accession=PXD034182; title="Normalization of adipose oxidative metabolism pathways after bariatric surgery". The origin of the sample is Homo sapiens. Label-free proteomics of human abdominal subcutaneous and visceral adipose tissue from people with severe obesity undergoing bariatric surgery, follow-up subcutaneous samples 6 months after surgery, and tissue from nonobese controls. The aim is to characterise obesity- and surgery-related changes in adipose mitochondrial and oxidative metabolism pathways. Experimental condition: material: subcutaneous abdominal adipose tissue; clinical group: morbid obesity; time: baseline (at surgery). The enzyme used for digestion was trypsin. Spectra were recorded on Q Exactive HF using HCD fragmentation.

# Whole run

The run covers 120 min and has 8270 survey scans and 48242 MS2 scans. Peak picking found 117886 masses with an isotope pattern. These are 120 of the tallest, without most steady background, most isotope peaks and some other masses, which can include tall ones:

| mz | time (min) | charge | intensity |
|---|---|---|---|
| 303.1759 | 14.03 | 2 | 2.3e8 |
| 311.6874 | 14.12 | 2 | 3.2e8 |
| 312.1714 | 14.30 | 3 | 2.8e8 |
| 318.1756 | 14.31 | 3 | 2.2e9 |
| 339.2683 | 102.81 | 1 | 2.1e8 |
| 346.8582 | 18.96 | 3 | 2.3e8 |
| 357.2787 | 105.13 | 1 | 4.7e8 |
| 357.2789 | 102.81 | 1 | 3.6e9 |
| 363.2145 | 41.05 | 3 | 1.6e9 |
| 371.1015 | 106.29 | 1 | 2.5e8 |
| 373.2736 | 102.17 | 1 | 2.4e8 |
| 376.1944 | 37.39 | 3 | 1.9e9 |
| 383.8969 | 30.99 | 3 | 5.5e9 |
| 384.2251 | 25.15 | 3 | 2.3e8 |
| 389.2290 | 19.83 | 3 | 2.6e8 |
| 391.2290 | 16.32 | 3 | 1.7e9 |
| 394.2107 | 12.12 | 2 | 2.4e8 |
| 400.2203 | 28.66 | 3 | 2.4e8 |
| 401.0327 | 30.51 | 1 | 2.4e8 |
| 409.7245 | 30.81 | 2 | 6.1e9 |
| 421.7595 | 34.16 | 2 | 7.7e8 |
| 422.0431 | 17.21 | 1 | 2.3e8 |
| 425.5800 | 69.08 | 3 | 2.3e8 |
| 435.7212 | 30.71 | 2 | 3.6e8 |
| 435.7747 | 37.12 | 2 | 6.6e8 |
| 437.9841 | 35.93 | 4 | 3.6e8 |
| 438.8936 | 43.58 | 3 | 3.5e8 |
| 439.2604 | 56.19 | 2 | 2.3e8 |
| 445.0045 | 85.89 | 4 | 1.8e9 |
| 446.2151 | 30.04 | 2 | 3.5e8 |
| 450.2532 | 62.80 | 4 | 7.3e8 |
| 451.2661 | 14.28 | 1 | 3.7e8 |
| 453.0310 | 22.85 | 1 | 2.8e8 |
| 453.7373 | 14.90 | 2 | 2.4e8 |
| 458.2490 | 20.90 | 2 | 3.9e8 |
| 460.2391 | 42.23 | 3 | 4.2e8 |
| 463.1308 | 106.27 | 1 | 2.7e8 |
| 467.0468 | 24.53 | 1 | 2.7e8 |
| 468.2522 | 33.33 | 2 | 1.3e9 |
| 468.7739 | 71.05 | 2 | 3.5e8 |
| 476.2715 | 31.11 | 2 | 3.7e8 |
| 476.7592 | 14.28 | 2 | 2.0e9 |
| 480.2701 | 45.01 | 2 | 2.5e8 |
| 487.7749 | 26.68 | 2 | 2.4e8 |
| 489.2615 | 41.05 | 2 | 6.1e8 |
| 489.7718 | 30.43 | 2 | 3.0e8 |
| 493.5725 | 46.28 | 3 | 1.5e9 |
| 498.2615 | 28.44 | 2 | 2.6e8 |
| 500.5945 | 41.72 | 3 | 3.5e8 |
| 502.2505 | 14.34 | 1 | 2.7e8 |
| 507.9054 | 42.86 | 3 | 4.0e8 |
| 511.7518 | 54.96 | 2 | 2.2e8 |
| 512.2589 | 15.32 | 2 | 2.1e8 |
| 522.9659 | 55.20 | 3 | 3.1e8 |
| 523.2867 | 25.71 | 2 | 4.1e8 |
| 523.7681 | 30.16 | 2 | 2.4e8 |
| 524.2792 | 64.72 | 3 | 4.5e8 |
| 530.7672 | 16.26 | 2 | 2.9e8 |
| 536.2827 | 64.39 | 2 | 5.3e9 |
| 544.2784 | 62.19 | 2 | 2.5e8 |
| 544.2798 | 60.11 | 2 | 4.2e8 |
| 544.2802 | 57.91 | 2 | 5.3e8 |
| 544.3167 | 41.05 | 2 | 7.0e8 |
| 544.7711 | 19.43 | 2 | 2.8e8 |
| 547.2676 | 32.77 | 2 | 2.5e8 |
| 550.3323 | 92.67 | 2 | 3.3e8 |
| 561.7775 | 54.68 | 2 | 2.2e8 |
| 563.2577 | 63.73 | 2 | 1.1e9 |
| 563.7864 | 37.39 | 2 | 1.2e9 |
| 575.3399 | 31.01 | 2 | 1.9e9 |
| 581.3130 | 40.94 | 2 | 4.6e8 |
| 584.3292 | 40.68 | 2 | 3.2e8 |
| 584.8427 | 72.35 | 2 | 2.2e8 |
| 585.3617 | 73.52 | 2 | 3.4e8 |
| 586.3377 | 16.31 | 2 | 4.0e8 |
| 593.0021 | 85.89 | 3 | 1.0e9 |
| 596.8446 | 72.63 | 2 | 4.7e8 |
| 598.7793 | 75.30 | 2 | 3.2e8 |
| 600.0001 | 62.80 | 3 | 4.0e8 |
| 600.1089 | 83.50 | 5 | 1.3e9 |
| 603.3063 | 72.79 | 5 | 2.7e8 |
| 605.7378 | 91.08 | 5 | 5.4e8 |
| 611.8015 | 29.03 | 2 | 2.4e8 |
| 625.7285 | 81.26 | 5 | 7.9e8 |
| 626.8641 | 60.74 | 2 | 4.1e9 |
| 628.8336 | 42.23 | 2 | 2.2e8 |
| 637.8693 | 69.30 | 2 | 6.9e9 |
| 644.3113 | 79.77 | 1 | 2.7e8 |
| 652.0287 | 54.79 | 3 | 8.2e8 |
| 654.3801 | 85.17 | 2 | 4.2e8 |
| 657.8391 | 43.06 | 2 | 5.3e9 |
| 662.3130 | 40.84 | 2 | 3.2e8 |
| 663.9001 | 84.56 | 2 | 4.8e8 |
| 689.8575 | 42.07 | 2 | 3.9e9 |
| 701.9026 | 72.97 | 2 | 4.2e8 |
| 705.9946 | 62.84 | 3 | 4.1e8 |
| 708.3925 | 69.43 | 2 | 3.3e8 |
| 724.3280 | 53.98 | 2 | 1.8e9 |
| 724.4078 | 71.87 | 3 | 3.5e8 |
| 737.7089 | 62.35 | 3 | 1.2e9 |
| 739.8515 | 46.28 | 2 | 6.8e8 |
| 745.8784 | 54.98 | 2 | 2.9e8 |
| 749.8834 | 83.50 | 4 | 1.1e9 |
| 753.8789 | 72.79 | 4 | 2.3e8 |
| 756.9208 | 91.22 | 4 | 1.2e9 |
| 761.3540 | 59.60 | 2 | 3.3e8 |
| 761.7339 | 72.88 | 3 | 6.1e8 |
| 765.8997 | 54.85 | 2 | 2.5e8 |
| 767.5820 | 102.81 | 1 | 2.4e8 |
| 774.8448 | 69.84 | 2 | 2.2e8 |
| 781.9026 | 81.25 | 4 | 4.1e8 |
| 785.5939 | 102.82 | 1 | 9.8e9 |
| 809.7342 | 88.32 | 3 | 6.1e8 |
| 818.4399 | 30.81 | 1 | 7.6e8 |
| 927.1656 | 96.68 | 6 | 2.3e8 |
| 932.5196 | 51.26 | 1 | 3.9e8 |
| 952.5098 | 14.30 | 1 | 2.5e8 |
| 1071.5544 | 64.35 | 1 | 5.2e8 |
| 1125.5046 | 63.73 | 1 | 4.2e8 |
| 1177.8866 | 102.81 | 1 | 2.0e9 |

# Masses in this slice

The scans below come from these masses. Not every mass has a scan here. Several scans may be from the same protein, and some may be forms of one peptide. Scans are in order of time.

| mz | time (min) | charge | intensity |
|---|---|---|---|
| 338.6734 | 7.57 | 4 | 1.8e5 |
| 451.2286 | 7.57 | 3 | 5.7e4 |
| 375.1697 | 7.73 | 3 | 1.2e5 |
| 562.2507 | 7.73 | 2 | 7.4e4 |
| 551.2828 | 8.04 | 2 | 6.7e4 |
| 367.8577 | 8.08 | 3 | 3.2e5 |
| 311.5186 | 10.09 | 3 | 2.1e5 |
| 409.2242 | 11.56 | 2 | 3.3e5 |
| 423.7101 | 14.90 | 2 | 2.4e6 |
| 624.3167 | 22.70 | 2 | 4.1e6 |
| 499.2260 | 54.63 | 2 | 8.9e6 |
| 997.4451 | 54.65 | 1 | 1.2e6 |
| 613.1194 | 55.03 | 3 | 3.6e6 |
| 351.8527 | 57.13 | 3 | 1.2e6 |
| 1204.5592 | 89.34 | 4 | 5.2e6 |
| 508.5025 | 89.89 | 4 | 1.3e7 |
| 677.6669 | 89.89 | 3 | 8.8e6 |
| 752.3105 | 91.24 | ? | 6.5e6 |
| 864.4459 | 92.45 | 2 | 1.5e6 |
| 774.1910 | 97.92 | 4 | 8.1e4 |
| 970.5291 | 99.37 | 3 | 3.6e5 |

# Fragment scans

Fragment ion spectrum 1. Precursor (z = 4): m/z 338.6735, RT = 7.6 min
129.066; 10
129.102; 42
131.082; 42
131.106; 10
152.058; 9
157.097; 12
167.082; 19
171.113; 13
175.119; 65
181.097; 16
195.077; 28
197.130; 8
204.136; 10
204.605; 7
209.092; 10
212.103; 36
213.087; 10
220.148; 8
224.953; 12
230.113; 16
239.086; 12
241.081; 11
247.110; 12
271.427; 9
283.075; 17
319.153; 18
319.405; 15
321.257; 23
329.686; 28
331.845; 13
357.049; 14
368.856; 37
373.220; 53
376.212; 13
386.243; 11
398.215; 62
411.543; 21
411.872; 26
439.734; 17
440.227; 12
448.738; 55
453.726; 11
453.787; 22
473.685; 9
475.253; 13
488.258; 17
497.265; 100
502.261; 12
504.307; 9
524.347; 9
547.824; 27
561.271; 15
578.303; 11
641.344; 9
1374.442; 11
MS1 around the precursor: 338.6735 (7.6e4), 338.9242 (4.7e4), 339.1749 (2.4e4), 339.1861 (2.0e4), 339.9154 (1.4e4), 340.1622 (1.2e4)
Match: TQEPTHREPTR
Estimated confidence: 99%
Protein: KN motif and ankyrin repeat domain-containing protein 2 (KANK2, Q63ZY3)
Marked peaks:
| m/z | ion |
|---|---|
| 175.119 | y1 |
| 373.220 | y3 |
| 502.261 | y4 |
| 329.686 | y5++ |
| 398.215 | y6++ |
| 448.738 | y7++ |
| 497.265 | y8++ |
| 331.845 | y8+++ |
| 230.113 | b2 |
| 439.734 | y7-H2O++ |
| 440.227 | y7-NH3++ |
| 488.258 | y8-H2O++ |
| 212.103 | b2-H2O |
| 213.087 | b2-NH3 |

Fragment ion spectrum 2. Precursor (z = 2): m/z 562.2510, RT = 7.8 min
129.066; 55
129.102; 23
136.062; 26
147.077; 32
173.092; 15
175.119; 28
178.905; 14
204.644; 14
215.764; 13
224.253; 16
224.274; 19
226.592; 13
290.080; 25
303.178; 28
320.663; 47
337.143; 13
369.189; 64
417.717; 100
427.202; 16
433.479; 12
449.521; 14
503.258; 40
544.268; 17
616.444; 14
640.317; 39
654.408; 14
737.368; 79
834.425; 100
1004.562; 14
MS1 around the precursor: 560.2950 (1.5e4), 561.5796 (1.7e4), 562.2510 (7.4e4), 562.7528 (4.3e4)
Match: EC(+57.02)PPHAEQR
Estimated confidence: 99%
Protein: COP9 signalosome complex subunit 7b (COPS7B, Q9H9Q2)
Marked peaks:
| m/z | ion |
|---|---|
| 175.119 | y1 |
| 303.178 | y2 |
| 503.258 | y4 |
| 640.317 | y5 |
| 320.663 | y5++ |
| 737.368 | y6 |
| 369.189 | y6++ |
| 834.425 | y7 |
| 417.717 | y7++ |
| 290.080 | b2 |

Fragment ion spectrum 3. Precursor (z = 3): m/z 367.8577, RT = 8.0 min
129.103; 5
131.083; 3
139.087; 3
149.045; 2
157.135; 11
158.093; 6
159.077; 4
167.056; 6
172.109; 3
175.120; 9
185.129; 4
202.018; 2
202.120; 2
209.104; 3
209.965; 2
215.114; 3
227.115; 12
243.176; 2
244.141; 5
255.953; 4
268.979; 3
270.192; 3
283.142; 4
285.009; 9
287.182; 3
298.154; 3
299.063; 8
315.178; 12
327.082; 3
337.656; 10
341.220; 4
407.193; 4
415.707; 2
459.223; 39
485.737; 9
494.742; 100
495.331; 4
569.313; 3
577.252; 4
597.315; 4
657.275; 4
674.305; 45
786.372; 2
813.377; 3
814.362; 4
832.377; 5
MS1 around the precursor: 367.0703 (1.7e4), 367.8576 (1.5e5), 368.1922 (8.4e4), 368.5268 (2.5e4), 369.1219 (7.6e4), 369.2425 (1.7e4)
Match: IASRPGQC(+57.02)GR
Estimated confidence: 99%
Protein: Small ribosomal subunit protein eS8 (RPS8, P62241)
Marked peaks:
| m/z | ion |
|---|---|
| 175.120 | y1 |
| 577.252 | y5 |
| 674.305 | y6 |
| 337.656 | y6++ |
| 415.707 | y7++ |
| 459.223 | y8++ |
| 494.742 | y9++ |
| 185.129 | b2 |
| 158.093 | y1-NH3 |
| 215.114 | y2-NH3 |
| 657.275 | y6-NH3 |
| 813.377 | y7-NH3 |
| 407.193 | y7-NH3++ |
| 485.737 | y9-H2O++ |
| 157.135 | a2 |
| 131.083 | internal AS-CO |
| 159.077 | internal AS |
| 244.141 | internal SR |
| 283.142 | internal PGQ |
| 315.178 | internal ASR |

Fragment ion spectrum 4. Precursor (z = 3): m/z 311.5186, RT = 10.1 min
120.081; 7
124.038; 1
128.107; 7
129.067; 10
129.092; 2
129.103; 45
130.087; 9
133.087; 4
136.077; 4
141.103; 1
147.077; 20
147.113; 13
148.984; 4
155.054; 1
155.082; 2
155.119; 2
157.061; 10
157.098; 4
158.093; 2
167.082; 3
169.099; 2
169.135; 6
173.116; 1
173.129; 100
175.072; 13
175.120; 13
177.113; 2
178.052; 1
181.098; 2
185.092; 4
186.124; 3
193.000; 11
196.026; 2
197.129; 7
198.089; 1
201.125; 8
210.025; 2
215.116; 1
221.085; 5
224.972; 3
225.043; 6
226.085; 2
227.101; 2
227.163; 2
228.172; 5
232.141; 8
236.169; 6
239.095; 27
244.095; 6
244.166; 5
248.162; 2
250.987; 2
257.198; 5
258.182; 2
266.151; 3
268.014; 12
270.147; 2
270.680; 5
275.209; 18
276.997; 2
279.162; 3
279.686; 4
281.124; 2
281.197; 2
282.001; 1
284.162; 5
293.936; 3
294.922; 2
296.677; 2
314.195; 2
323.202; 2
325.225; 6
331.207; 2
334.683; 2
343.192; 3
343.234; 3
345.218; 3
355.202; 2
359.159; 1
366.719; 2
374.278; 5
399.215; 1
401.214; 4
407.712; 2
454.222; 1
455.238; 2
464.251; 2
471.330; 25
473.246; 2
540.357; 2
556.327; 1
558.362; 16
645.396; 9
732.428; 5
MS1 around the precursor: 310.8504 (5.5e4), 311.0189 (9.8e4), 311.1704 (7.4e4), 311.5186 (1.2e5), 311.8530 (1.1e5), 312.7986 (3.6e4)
Match: SLSSSPVKK
Estimated confidence: 99%
Protein: Cdc42 effector protein 4 (CDC42EP4, Q9H3Q1)
Marked peaks:
| m/z | ion |
|---|---|
| 147.113 | y1 |
| 275.209 | y2 |
| 374.278 | y3 |
| 471.330 | y4 |
| 236.169 | y4++ |
| 558.362 | y5 |
| 279.686 | y5++ |
| 645.396 | y6 |
| 323.202 | y6++ |
| 732.428 | y7 |
| 366.719 | y7++ |
| 201.125 | b2 |
| 129.103 | y1-H2O |
| 130.087 | y1-NH3 |
| 257.198 | y2-H2O |
| 258.182 | y2-NH3 |
| 540.357 | y5-H2O |
| 270.680 | y5-H2O++ |
| 314.195 | y6-H2O++ |
| 270.147 | b3-H2O |
| 173.129 | a2 |
| 266.151 | internal SPV-H2O |
| 284.162 | internal SPV |
| 325.225 | internal PVK |
| 359.159 | internal SSSP |

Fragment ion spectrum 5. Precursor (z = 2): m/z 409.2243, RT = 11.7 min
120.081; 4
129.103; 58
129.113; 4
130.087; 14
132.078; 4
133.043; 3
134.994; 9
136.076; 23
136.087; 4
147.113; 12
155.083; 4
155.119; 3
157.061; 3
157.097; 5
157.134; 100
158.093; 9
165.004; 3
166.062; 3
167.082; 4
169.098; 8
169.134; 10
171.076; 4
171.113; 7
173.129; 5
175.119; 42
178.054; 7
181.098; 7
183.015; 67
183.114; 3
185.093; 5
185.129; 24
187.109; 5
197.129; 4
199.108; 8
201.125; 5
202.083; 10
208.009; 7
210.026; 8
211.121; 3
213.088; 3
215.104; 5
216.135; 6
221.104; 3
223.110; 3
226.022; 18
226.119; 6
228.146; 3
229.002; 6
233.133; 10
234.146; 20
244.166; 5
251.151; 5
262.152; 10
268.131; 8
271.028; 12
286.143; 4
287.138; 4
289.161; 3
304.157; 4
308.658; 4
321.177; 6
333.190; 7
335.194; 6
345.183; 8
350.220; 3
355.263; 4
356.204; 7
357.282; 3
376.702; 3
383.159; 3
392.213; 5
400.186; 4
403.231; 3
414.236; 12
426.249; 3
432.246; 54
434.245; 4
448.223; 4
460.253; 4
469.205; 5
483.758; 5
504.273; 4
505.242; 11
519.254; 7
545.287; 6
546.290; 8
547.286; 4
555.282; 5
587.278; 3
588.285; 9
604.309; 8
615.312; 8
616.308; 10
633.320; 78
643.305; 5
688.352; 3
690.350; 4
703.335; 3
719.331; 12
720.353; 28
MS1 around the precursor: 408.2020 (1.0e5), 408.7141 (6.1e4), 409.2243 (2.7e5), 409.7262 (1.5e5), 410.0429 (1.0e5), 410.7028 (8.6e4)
Match: ALSNPTSK
Estimated confidence: 99%
Protein: NADP-dependent malic enzyme (ME1, P48163) (or a close relative)
Marked peaks:
| m/z | ion |
|---|---|
| 147.113 | y1 |
| 234.146 | y2 |
| 335.194 | y3 |
| 432.246 | y4 |
| 546.290 | y5 |
| 633.320 | y6 |
| 185.129 | b2 |
| 129.103 | y1-H2O |
| 130.087 | y1-NH3 |
| 216.135 | y2-H2O |
| 414.236 | y4-H2O |
| 615.312 | y6-H2O |
| 157.134 | a2 |
| 244.166 | a3 |
| 268.131 | internal PTS-H2O |
| 286.143 | internal PTS |
| 400.186 | internal SNPT |

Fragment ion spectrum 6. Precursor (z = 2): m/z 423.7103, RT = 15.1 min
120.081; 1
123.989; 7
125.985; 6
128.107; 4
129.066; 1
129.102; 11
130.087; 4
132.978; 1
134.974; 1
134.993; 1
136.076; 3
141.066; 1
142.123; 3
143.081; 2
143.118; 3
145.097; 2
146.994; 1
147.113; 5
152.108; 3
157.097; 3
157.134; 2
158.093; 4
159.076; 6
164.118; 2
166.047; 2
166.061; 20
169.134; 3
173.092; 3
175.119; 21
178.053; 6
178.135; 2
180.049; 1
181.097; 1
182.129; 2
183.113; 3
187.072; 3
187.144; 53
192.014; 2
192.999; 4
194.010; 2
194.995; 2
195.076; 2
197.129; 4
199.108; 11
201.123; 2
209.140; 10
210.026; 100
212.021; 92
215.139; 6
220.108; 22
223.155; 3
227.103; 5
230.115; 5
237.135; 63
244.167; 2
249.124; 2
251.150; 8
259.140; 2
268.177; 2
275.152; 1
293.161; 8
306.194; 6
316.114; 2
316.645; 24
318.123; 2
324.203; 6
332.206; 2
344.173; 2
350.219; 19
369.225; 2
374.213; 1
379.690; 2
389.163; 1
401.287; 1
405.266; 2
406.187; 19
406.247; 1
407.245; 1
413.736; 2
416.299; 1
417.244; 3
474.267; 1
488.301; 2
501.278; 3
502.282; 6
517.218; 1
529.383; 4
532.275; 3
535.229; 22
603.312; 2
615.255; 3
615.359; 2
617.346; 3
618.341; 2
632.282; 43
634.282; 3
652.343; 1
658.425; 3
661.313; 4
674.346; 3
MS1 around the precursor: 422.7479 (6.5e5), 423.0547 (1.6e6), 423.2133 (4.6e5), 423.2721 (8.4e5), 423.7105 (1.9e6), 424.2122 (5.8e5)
Match: TIPEAC(+57.02)R
Estimated confidence: 95%
Protein: Fibulin-5 (FBLN5, Q9UBX5)
Marked peaks:
| m/z | ion |
|---|---|
| 175.119 | y1 |
| 406.187 | y3 |
| 535.229 | y4 |
| 632.282 | y5 |
| 316.645 | y5++ |
| 215.139 | b2 |
| 158.093 | y1-NH3 |
| 318.123 | y2-NH3 |
| 389.163 | y3-NH3 |
| 517.218 | y4-H2O |
| 615.255 | y5-NH3 |
| 197.129 | b2-H2O |
| 187.144 | a2 |

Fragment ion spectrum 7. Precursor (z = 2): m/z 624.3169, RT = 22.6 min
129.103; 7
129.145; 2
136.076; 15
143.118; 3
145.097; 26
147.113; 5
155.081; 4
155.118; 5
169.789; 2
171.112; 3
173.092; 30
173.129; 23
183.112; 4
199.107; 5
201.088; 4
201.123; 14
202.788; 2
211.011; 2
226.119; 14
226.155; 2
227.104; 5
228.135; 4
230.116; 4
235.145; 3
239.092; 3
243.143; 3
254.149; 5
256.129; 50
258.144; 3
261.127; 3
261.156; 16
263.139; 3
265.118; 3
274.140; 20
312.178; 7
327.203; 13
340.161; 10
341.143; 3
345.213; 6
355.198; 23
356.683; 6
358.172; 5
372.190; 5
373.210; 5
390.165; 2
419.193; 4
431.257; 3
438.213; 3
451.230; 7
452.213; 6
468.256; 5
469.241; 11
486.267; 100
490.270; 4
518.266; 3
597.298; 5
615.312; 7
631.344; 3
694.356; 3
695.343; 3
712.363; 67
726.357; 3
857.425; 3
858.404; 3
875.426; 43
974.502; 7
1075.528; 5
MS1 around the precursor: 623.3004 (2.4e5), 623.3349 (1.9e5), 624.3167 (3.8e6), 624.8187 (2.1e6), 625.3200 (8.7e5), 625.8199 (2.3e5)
Match: TATVYPEPQNK
Estimated confidence: 99%
Protein: NADP-dependent malic enzyme (ME1, P48163)
Marked peaks:
| m/z | ion |
|---|---|
| 147.113 | y1 |
| 261.156 | y2 |
| 486.267 | y4 |
| 615.312 | y5 |
| 712.363 | y6 |
| 356.683 | y6++ |
| 875.426 | y7 |
| 438.213 | y7++ |
| 974.502 | y8 |
| 173.092 | b2 |
| 274.140 | b3 |
| 373.210 | b4 |
| 129.103 | y1-H2O |
| 243.143 | y2-H2O |
| 372.190 | y3-NH3 |
| 468.256 | y4-H2O |
| 469.241 | y4-NH3 |
| 597.298 | y5-H2O |
| 694.356 | y6-H2O |
| 695.343 | y6-NH3 |
| 857.425 | y7-H2O |
| 858.404 | y7-NH3 |
| 155.081 | b2-H2O |
| 256.129 | b3-H2O |
| 355.198 | b4-H2O |
| 518.266 | b5-H2O |
| 145.097 | a2 |
| 345.213 | a4 |
| 173.129 | internal TV-CO |
| 183.112 | internal TV-H2O |
| 199.107 | internal PE-CO |
| 201.123 | internal TV |
| 226.119 | internal PQ |
| 227.104 | internal PE |
| 235.145 | internal VY-CO |
| 263.139 | internal VY |
| 340.161 | internal PQN |
| 390.165 | internal YPE |
| 452.213 | internal PEPQ |
| 136.076 | immonium Y |

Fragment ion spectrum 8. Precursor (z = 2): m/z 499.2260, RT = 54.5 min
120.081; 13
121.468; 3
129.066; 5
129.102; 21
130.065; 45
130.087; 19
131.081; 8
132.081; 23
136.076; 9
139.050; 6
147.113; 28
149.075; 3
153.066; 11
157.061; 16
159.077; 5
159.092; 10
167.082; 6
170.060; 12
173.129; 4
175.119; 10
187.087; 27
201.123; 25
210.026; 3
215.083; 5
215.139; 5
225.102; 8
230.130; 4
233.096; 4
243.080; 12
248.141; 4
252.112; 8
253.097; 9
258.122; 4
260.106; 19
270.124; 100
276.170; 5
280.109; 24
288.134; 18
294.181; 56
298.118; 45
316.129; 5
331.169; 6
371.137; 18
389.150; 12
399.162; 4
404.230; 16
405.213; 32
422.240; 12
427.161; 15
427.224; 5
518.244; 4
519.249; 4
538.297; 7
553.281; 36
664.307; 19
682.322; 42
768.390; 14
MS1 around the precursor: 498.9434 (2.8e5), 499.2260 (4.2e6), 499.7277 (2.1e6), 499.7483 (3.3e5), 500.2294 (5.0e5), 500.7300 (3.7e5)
Match: EWEMQFK
Estimated confidence: 99%
Protein: Membrane-associated progesterone receptor component 2 (PGRMC2, O15173)
Marked peaks:
| m/z | ion |
|---|---|
| 147.113 | y1 |
| 294.181 | y2 |
| 422.240 | y3 |
| 553.281 | y4 |
| 682.322 | y5 |
| 316.129 | b2 |
| 129.102 | y1-H2O |
| 130.087 | y1-NH3 |
| 276.170 | y2-H2O |
| 404.230 | y3-H2O |
| 405.213 | y3-NH3 |
| 664.307 | y5-H2O |
| 298.118 | b2-H2O |
| 427.161 | b3-H2O |
| 288.134 | a2 |
| 371.137 | internal EMQ-H2O |
| 389.150 | internal EMQ |
| 120.081 | immonium F |
| 159.092 | immonium W |

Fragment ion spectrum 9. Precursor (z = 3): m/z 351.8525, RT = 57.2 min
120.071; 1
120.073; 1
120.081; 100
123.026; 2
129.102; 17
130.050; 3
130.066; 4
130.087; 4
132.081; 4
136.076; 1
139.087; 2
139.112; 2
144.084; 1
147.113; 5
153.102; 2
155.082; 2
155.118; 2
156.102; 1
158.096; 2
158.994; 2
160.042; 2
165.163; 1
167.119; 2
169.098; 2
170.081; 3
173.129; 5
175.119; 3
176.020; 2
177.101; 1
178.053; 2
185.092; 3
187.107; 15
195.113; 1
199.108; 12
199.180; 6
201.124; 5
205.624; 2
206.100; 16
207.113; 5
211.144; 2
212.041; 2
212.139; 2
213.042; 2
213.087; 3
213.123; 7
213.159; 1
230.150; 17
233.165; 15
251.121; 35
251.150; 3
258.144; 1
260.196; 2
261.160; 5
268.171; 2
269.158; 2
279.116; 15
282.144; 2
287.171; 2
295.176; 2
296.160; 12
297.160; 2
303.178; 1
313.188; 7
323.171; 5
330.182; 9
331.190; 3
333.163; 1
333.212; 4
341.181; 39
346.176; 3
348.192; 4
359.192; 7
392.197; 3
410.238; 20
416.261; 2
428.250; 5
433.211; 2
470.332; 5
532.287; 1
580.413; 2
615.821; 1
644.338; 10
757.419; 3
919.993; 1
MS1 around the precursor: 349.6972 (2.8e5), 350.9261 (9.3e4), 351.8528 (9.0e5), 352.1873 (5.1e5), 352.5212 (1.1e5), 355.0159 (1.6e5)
Match: none found

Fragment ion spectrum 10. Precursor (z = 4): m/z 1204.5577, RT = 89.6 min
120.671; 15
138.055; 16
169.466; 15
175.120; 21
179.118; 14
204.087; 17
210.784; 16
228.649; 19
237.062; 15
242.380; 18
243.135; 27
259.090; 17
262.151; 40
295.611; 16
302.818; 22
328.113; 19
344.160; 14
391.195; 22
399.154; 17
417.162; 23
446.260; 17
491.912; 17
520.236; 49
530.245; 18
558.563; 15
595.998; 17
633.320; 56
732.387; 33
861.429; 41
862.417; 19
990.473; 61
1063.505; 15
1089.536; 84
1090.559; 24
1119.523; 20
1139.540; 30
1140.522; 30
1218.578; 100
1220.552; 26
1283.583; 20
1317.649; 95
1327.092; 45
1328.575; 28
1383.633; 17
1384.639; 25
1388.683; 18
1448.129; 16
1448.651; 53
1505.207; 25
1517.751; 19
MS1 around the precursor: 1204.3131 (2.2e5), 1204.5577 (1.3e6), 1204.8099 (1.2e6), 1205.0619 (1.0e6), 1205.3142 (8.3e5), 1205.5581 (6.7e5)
Match: ESEALPEKEGEELGEGERPEEDAAALELSSDEAVEVEEVIEESR with an M+1 precursor
Estimated confidence: 90%
Marked peaks:
| m/z | ion |
|---|---|
| 175.120 | y1 |
| 262.151 | y2 |
| 391.195 | y3 |
| 520.236 | y4 |
| 633.320 | y5 |
| 732.387 | y6 |
| 861.429 | y7 |
| 990.473 | y8 |
| 1089.536 | y9 |
| 1218.578 | y10 |
| 1317.649 | y11 |
| 1388.683 | y12 |
| 1517.751 | y13 |
| 417.162 | b4 |
| 530.245 | b5 |
| 1328.575 | b12 |
| 1327.092 | b25++ |
| 1383.633 | b26++ |
| 328.113 | b3-H2O |
| 399.154 | b4-H2O |
| 243.135 | internal EL |
| 259.090 | internal EE |

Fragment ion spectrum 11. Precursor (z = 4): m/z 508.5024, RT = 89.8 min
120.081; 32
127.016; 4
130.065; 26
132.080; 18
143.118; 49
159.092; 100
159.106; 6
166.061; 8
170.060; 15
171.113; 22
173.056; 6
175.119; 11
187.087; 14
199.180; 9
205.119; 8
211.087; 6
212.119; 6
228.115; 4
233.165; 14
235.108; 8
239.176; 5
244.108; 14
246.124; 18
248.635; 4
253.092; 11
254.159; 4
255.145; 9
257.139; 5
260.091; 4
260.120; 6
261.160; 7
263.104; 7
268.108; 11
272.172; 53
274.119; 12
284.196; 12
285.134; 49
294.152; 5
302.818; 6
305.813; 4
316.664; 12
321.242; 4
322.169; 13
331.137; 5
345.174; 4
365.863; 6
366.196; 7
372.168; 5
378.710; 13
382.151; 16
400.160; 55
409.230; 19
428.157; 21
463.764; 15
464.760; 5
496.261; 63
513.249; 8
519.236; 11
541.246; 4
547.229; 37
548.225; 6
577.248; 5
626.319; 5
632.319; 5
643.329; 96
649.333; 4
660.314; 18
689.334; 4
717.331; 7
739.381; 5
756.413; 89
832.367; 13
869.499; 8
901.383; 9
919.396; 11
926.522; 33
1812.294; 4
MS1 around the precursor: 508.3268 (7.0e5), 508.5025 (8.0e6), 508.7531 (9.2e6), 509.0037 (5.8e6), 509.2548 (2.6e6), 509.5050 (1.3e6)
Match: FHDFLGDSWGILFSHPR
Estimated confidence: 99%
Protein: Peroxiredoxin-6 (PRDX6, P30041)
Marked peaks:
| m/z | ion |
|---|---|
| 175.119 | y1 |
| 272.172 | y2 |
| 409.230 | y3 |
| 205.119 | y3++ |
| 496.261 | y4 |
| 248.635 | y4++ |
| 643.329 | y5 |
| 322.169 | y5++ |
| 756.413 | y6 |
| 378.710 | y6++ |
| 869.499 | y7 |
| 926.522 | y8 |
| 463.764 | y8++ |
| 285.134 | b2 |
| 400.160 | b3 |
| 547.229 | b4 |
| 274.119 | b4++ |
| 660.314 | b5 |
| 717.331 | b6 |
| 832.367 | b7 |
| 919.396 | b8 |
| 254.159 | y2-H2O |
| 255.145 | y2-NH3 |
| 739.381 | y6-NH3 |
| 382.151 | b3-H2O |
| 901.383 | b8-H2O |
| 257.139 | a2 |
| 372.168 | a3 |
| 519.236 | a4 |
| 632.319 | a5 |
| 143.118 | internal LG-CO |
| 171.113 | internal LG |
| 173.056 | internal GD |
| 233.165 | internal FL-CO |
| 235.108 | internal FS |
| 244.108 | internal WG |
| 253.092 | internal HD |
| 261.160 | internal FL |
| 263.104 | internal DF |
| 284.196 | internal GIL |
| 331.137 | internal SWG |
| 513.249 | internal HDFL |
| 120.081 | immonium F |
| 159.092 | immonium W |

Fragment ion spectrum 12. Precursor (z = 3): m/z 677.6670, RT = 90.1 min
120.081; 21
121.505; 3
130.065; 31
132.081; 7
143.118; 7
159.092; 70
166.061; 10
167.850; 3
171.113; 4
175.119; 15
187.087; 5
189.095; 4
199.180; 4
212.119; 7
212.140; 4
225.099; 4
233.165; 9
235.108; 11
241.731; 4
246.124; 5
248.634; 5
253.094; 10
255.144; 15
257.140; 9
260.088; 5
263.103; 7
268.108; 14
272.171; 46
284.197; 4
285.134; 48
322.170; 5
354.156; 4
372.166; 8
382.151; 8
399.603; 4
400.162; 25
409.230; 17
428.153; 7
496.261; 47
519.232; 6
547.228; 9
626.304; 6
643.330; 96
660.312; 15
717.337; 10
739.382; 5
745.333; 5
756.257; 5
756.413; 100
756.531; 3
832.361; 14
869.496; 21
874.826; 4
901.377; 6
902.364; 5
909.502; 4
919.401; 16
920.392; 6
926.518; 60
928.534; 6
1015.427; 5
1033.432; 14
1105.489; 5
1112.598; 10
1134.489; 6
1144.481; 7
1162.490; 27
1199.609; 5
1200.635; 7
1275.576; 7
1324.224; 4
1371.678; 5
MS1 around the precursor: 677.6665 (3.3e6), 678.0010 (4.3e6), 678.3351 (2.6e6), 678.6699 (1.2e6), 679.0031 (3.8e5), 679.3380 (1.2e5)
The same neutral mass as scan 11, in a different charge state and at about the same time. Shared peaks include scan 11's y3, y4, y4++, y5, y5++, y6, y7 and y8.
Match: FHDFLGDSWGILFSHPR
Estimated confidence: 99%
Protein: Peroxiredoxin-6 (PRDX6, P30041)
Marked peaks:
| m/z | ion |
|---|---|
| 175.119 | y1 |
| 272.171 | y2 |
| 409.230 | y3 |
| 496.261 | y4 |
| 248.634 | y4++ |
| 643.330 | y5 |
| 322.170 | y5++ |
| 756.413 | y6 |
| 869.496 | y7 |
| 926.518 | y8 |
| 1112.598 | y9 |
| 1371.678 | y12 |
| 285.134 | b2 |
| 400.162 | b3 |
| 547.228 | b4 |
| 660.312 | b5 |
| 717.337 | b6 |
| 832.361 | b7 |
| 1162.490 | b10 |
| 1275.576 | b11 |
| 255.144 | y2-NH3 |
| 626.304 | y5-NH3 |
| 739.382 | y6-NH3 |
| 382.151 | b3-H2O |
| 901.377 | b8-H2O |
| 1144.481 | b10-H2O |
| 257.140 | a2 |
| 372.166 | a3 |
| 519.232 | a4 |
| 143.118 | internal LG-CO |
| 171.113 | internal LG |
| 225.099 | internal SH |
| 235.108 | internal FS |
| 253.094 | internal HD |
| 260.088 | internal GDS |
| 263.103 | internal DF |
| 284.197 | internal GIL |
| 120.081 | immonium F |
| 159.092 | immonium W |

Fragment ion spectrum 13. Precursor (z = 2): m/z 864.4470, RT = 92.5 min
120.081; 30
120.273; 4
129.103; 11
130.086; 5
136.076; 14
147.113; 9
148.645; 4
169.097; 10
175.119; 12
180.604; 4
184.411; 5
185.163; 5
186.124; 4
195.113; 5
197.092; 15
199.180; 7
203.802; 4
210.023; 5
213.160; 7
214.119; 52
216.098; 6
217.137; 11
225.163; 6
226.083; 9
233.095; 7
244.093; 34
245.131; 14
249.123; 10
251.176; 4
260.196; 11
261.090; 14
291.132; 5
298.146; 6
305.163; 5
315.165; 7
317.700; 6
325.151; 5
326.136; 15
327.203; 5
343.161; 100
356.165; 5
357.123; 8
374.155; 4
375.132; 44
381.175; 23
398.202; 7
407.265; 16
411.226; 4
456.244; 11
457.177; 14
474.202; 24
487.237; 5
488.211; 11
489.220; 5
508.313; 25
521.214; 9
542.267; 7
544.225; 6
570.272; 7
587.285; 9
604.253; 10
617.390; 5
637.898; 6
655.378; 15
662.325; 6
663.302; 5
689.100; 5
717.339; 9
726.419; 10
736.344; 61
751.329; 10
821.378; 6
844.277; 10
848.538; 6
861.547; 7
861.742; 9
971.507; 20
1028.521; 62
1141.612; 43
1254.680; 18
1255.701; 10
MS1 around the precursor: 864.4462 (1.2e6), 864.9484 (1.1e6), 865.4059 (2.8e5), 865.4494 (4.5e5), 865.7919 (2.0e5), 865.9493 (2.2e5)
Match: VNEMIIGGGMAFTFLK
Estimated confidence: 99%
Protein: Phosphoglycerate kinase 1 (PGK1, P00558)
Marked peaks:
| m/z | ion |
|---|---|
| 147.113 | y1 |
| 260.196 | y2 |
| 407.265 | y3 |
| 508.313 | y4 |
| 655.378 | y5 |
| 726.419 | y6 |
| 971.507 | y9 |
| 1028.521 | y10 |
| 1141.612 | y11 |
| 214.119 | b2 |
| 343.161 | b3 |
| 474.202 | b4 |
| 587.285 | b5 |
| 129.103 | y1-H2O |
| 130.086 | y1-NH3 |
| 197.092 | b2-NH3 |
| 325.151 | b3-H2O |
| 326.136 | b3-NH3 |
| 457.177 | b4-NH3 |
| 186.124 | a2 |
| 315.165 | a3 |
| 216.098 | internal NE-CO |
| 217.137 | internal MI-CO |
| 226.083 | internal NE-H2O |
| 233.095 | internal EM-CO |
| 244.093 | internal NE |
| 245.131 | internal MI |
| 249.123 | internal FT |
| 261.090 | internal EM |
| 357.123 | internal NEM-H2O |
| 375.132 | internal NEM |
| 120.081 | immonium F |

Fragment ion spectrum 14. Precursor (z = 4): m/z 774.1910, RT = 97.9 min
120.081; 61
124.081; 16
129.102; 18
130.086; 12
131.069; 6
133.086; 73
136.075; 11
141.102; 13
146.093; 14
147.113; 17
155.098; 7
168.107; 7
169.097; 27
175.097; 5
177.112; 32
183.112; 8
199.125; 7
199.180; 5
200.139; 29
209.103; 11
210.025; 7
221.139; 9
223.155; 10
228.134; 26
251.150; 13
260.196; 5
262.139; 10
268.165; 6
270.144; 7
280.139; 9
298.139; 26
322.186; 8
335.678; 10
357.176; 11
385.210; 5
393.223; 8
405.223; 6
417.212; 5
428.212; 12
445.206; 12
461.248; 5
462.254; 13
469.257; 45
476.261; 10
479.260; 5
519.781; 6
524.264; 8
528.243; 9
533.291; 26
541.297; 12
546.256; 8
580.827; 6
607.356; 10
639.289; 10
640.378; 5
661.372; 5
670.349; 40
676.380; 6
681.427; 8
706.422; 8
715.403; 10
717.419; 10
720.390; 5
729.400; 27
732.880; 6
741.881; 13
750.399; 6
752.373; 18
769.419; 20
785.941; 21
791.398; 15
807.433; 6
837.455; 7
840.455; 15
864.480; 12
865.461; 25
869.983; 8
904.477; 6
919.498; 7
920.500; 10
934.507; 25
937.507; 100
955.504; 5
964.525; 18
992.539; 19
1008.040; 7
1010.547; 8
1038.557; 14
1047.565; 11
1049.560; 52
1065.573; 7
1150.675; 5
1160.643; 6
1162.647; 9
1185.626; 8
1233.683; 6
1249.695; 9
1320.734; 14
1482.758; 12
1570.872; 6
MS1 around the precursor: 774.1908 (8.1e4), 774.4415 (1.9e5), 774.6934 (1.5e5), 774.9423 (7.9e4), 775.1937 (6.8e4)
Match: NLEAIVQEIKPTALIGVAAIGGAFSEQILK
Estimated confidence: 90%
Protein: NADP-dependent malic enzyme (ME1, P48163)
Marked peaks:
| m/z | ion |
|---|---|
| 147.113 | y1 |
| 260.196 | y2 |
| 717.419 | y6 |
| 864.480 | y7 |
| 992.539 | y9 |
| 1049.560 | y10 |
| 1162.647 | y11 |
| 1233.683 | y12 |
| 228.134 | b2 |
| 357.176 | b3 |
| 428.212 | b4 |
| 541.297 | b5 |
| 1010.547 | b9 |
| 129.102 | y1-H2O |
| 130.086 | y1-NH3 |
| 200.139 | a2 |
| 270.144 | internal PTA |
| 120.081 | immonium F |

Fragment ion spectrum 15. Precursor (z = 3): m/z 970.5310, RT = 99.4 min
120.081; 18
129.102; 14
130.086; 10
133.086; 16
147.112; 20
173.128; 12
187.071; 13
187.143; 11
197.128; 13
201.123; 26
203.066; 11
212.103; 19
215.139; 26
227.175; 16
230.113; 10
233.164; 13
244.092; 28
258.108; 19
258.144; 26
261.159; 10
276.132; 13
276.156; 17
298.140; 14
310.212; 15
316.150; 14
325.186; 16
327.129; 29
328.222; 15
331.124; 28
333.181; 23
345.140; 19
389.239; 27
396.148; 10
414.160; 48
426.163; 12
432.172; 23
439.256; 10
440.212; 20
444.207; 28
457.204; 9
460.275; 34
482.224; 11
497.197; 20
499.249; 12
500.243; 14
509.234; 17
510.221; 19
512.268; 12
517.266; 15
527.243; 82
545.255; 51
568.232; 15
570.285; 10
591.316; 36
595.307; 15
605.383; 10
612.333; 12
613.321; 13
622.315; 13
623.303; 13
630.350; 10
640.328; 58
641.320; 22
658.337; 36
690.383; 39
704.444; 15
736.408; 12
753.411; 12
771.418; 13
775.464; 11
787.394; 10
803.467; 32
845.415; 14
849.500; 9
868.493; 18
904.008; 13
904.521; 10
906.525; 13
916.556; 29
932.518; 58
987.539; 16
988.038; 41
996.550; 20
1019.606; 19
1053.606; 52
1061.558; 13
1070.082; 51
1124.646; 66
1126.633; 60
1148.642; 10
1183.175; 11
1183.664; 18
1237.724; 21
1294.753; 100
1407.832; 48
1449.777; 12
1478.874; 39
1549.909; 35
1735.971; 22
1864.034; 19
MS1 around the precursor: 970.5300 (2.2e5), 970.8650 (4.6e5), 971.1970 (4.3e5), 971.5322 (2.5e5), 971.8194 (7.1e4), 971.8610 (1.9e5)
Match: LSDQTILFQGAGEAALGIAHLIVMALEK
Estimated confidence: 99%
Protein: NADP-dependent malic enzyme (ME1, P48163)
Marked peaks:
| m/z | ion |
|---|---|
| 147.112 | y1 |
| 276.156 | y2 |
| 389.239 | y3 |
| 460.275 | y4 |
| 591.316 | y5 |
| 690.383 | y6 |
| 803.467 | y7 |
| 916.556 | y8 |
| 1053.606 | y9 |
| 1124.646 | y10 |
| 1237.724 | y11 |
| 1294.753 | y12 |
| 1407.832 | y13 |
| 1478.874 | y14 |
| 1549.909 | y15 |
| 775.464 | y15++ |
| 1735.971 | y17 |
| 868.493 | y17++ |
| 904.008 | y18++ |
| 1864.034 | y19 |
| 932.518 | y19++ |
| 996.550 | y20++ |
| 1070.082 | y21++ |
| 1126.633 | y22++ |
| 1183.175 | y23++ |
| 201.123 | b2 |
| 316.150 | b3 |
| 444.207 | b4 |
| 545.255 | b5 |
| 658.337 | b6 |
| 771.418 | b7 |
| 129.102 | y1-H2O |
| 130.086 | y1-NH3 |
| 258.144 | y2-H2O |
| 987.539 | y20-H2O++ |
| 988.038 | y20-NH3++ |
| 298.140 | b3-H2O |
| 527.243 | b5-H2O |
| 640.328 | b6-H2O |
| 753.411 | b7-H2O |
| 173.128 | a2 |
| 187.071 | internal GE |
| 187.143 | internal TI-CO |
| 197.128 | internal TI-H2O |
| 203.066 | internal SD |
| 212.103 | internal QT-H2O |
| 215.139 | internal TI |
| 227.175 | internal IL |
| 230.113 | internal QT |
| 233.164 | internal LF-CO |
| 244.092 | internal DQ |
| 258.108 | internal AGE |
| 261.159 | internal LF |
| 276.132 | internal FQ |
| 310.212 | internal TIL-H2O |
| 327.129 | internal DQT-H2O |
| 328.222 | internal TIL |
| 331.124 | internal SDQ |
| 345.140 | internal DQT |
| 432.172 | internal SDQT |
| 120.081 | immonium F |

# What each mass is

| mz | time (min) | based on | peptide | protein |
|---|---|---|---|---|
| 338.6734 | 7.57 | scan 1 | TQEPTHREPTR | KANK2 |
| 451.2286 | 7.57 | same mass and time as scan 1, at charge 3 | TQEPTHREPTR | KANK2 |
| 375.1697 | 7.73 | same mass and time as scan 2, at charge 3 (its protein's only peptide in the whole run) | EC(+57.02)PPHAEQR | COPS7B (rests on one peptide) |
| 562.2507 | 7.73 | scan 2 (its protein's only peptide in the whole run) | EC(+57.02)PPHAEQR | COPS7B (rests on one peptide) |
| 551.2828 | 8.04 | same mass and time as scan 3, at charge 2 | IASRPGQC(+57.02)GR | RPS8 |
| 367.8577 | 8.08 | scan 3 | IASRPGQC(+57.02)GR | RPS8 |
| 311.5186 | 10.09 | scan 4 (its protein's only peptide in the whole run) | SLSSSPVKK | CDC42EP4 (rests on one peptide) |
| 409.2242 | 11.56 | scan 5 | ALSNPTSK | ME1 (or a close relative) |
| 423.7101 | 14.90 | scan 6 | TIPEAC(+57.02)R | FBLN5 |
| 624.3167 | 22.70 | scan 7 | TATVYPEPQNK | ME1 |
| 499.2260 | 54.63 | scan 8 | EWEMQFK | PGRMC2 |
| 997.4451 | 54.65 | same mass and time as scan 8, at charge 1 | EWEMQFK | PGRMC2 |
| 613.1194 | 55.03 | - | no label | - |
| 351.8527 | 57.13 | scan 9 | no label | - |
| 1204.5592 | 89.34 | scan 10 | ESEALPEKEGEELGEGERPEEDAAALELSSDEAVEVEEVIEESR with an M+1 precursor | - |
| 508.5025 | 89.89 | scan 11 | FHDFLGDSWGILFSHPR | PRDX6 |
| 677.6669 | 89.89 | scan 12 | FHDFLGDSWGILFSHPR | PRDX6 |
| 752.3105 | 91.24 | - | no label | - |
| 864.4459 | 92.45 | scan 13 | VNEMIIGGGMAFTFLK | PGK1 |
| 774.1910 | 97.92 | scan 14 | NLEAIVQEIKPTALIGVAAIGGAFSEQILK | ME1 |
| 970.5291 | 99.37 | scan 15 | LSDQTILFQGAGEAALGIAHLIVMALEK | ME1 |

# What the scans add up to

- Scans 5, 7, 14 and 15: 4 peptides of NADP-dependent malic enzyme (ME1, P48163). These scans cover residues 292-319, 363-392, 405-412 and 526-536 of its 572 residues. 1 of the peptides could also come from a close relative.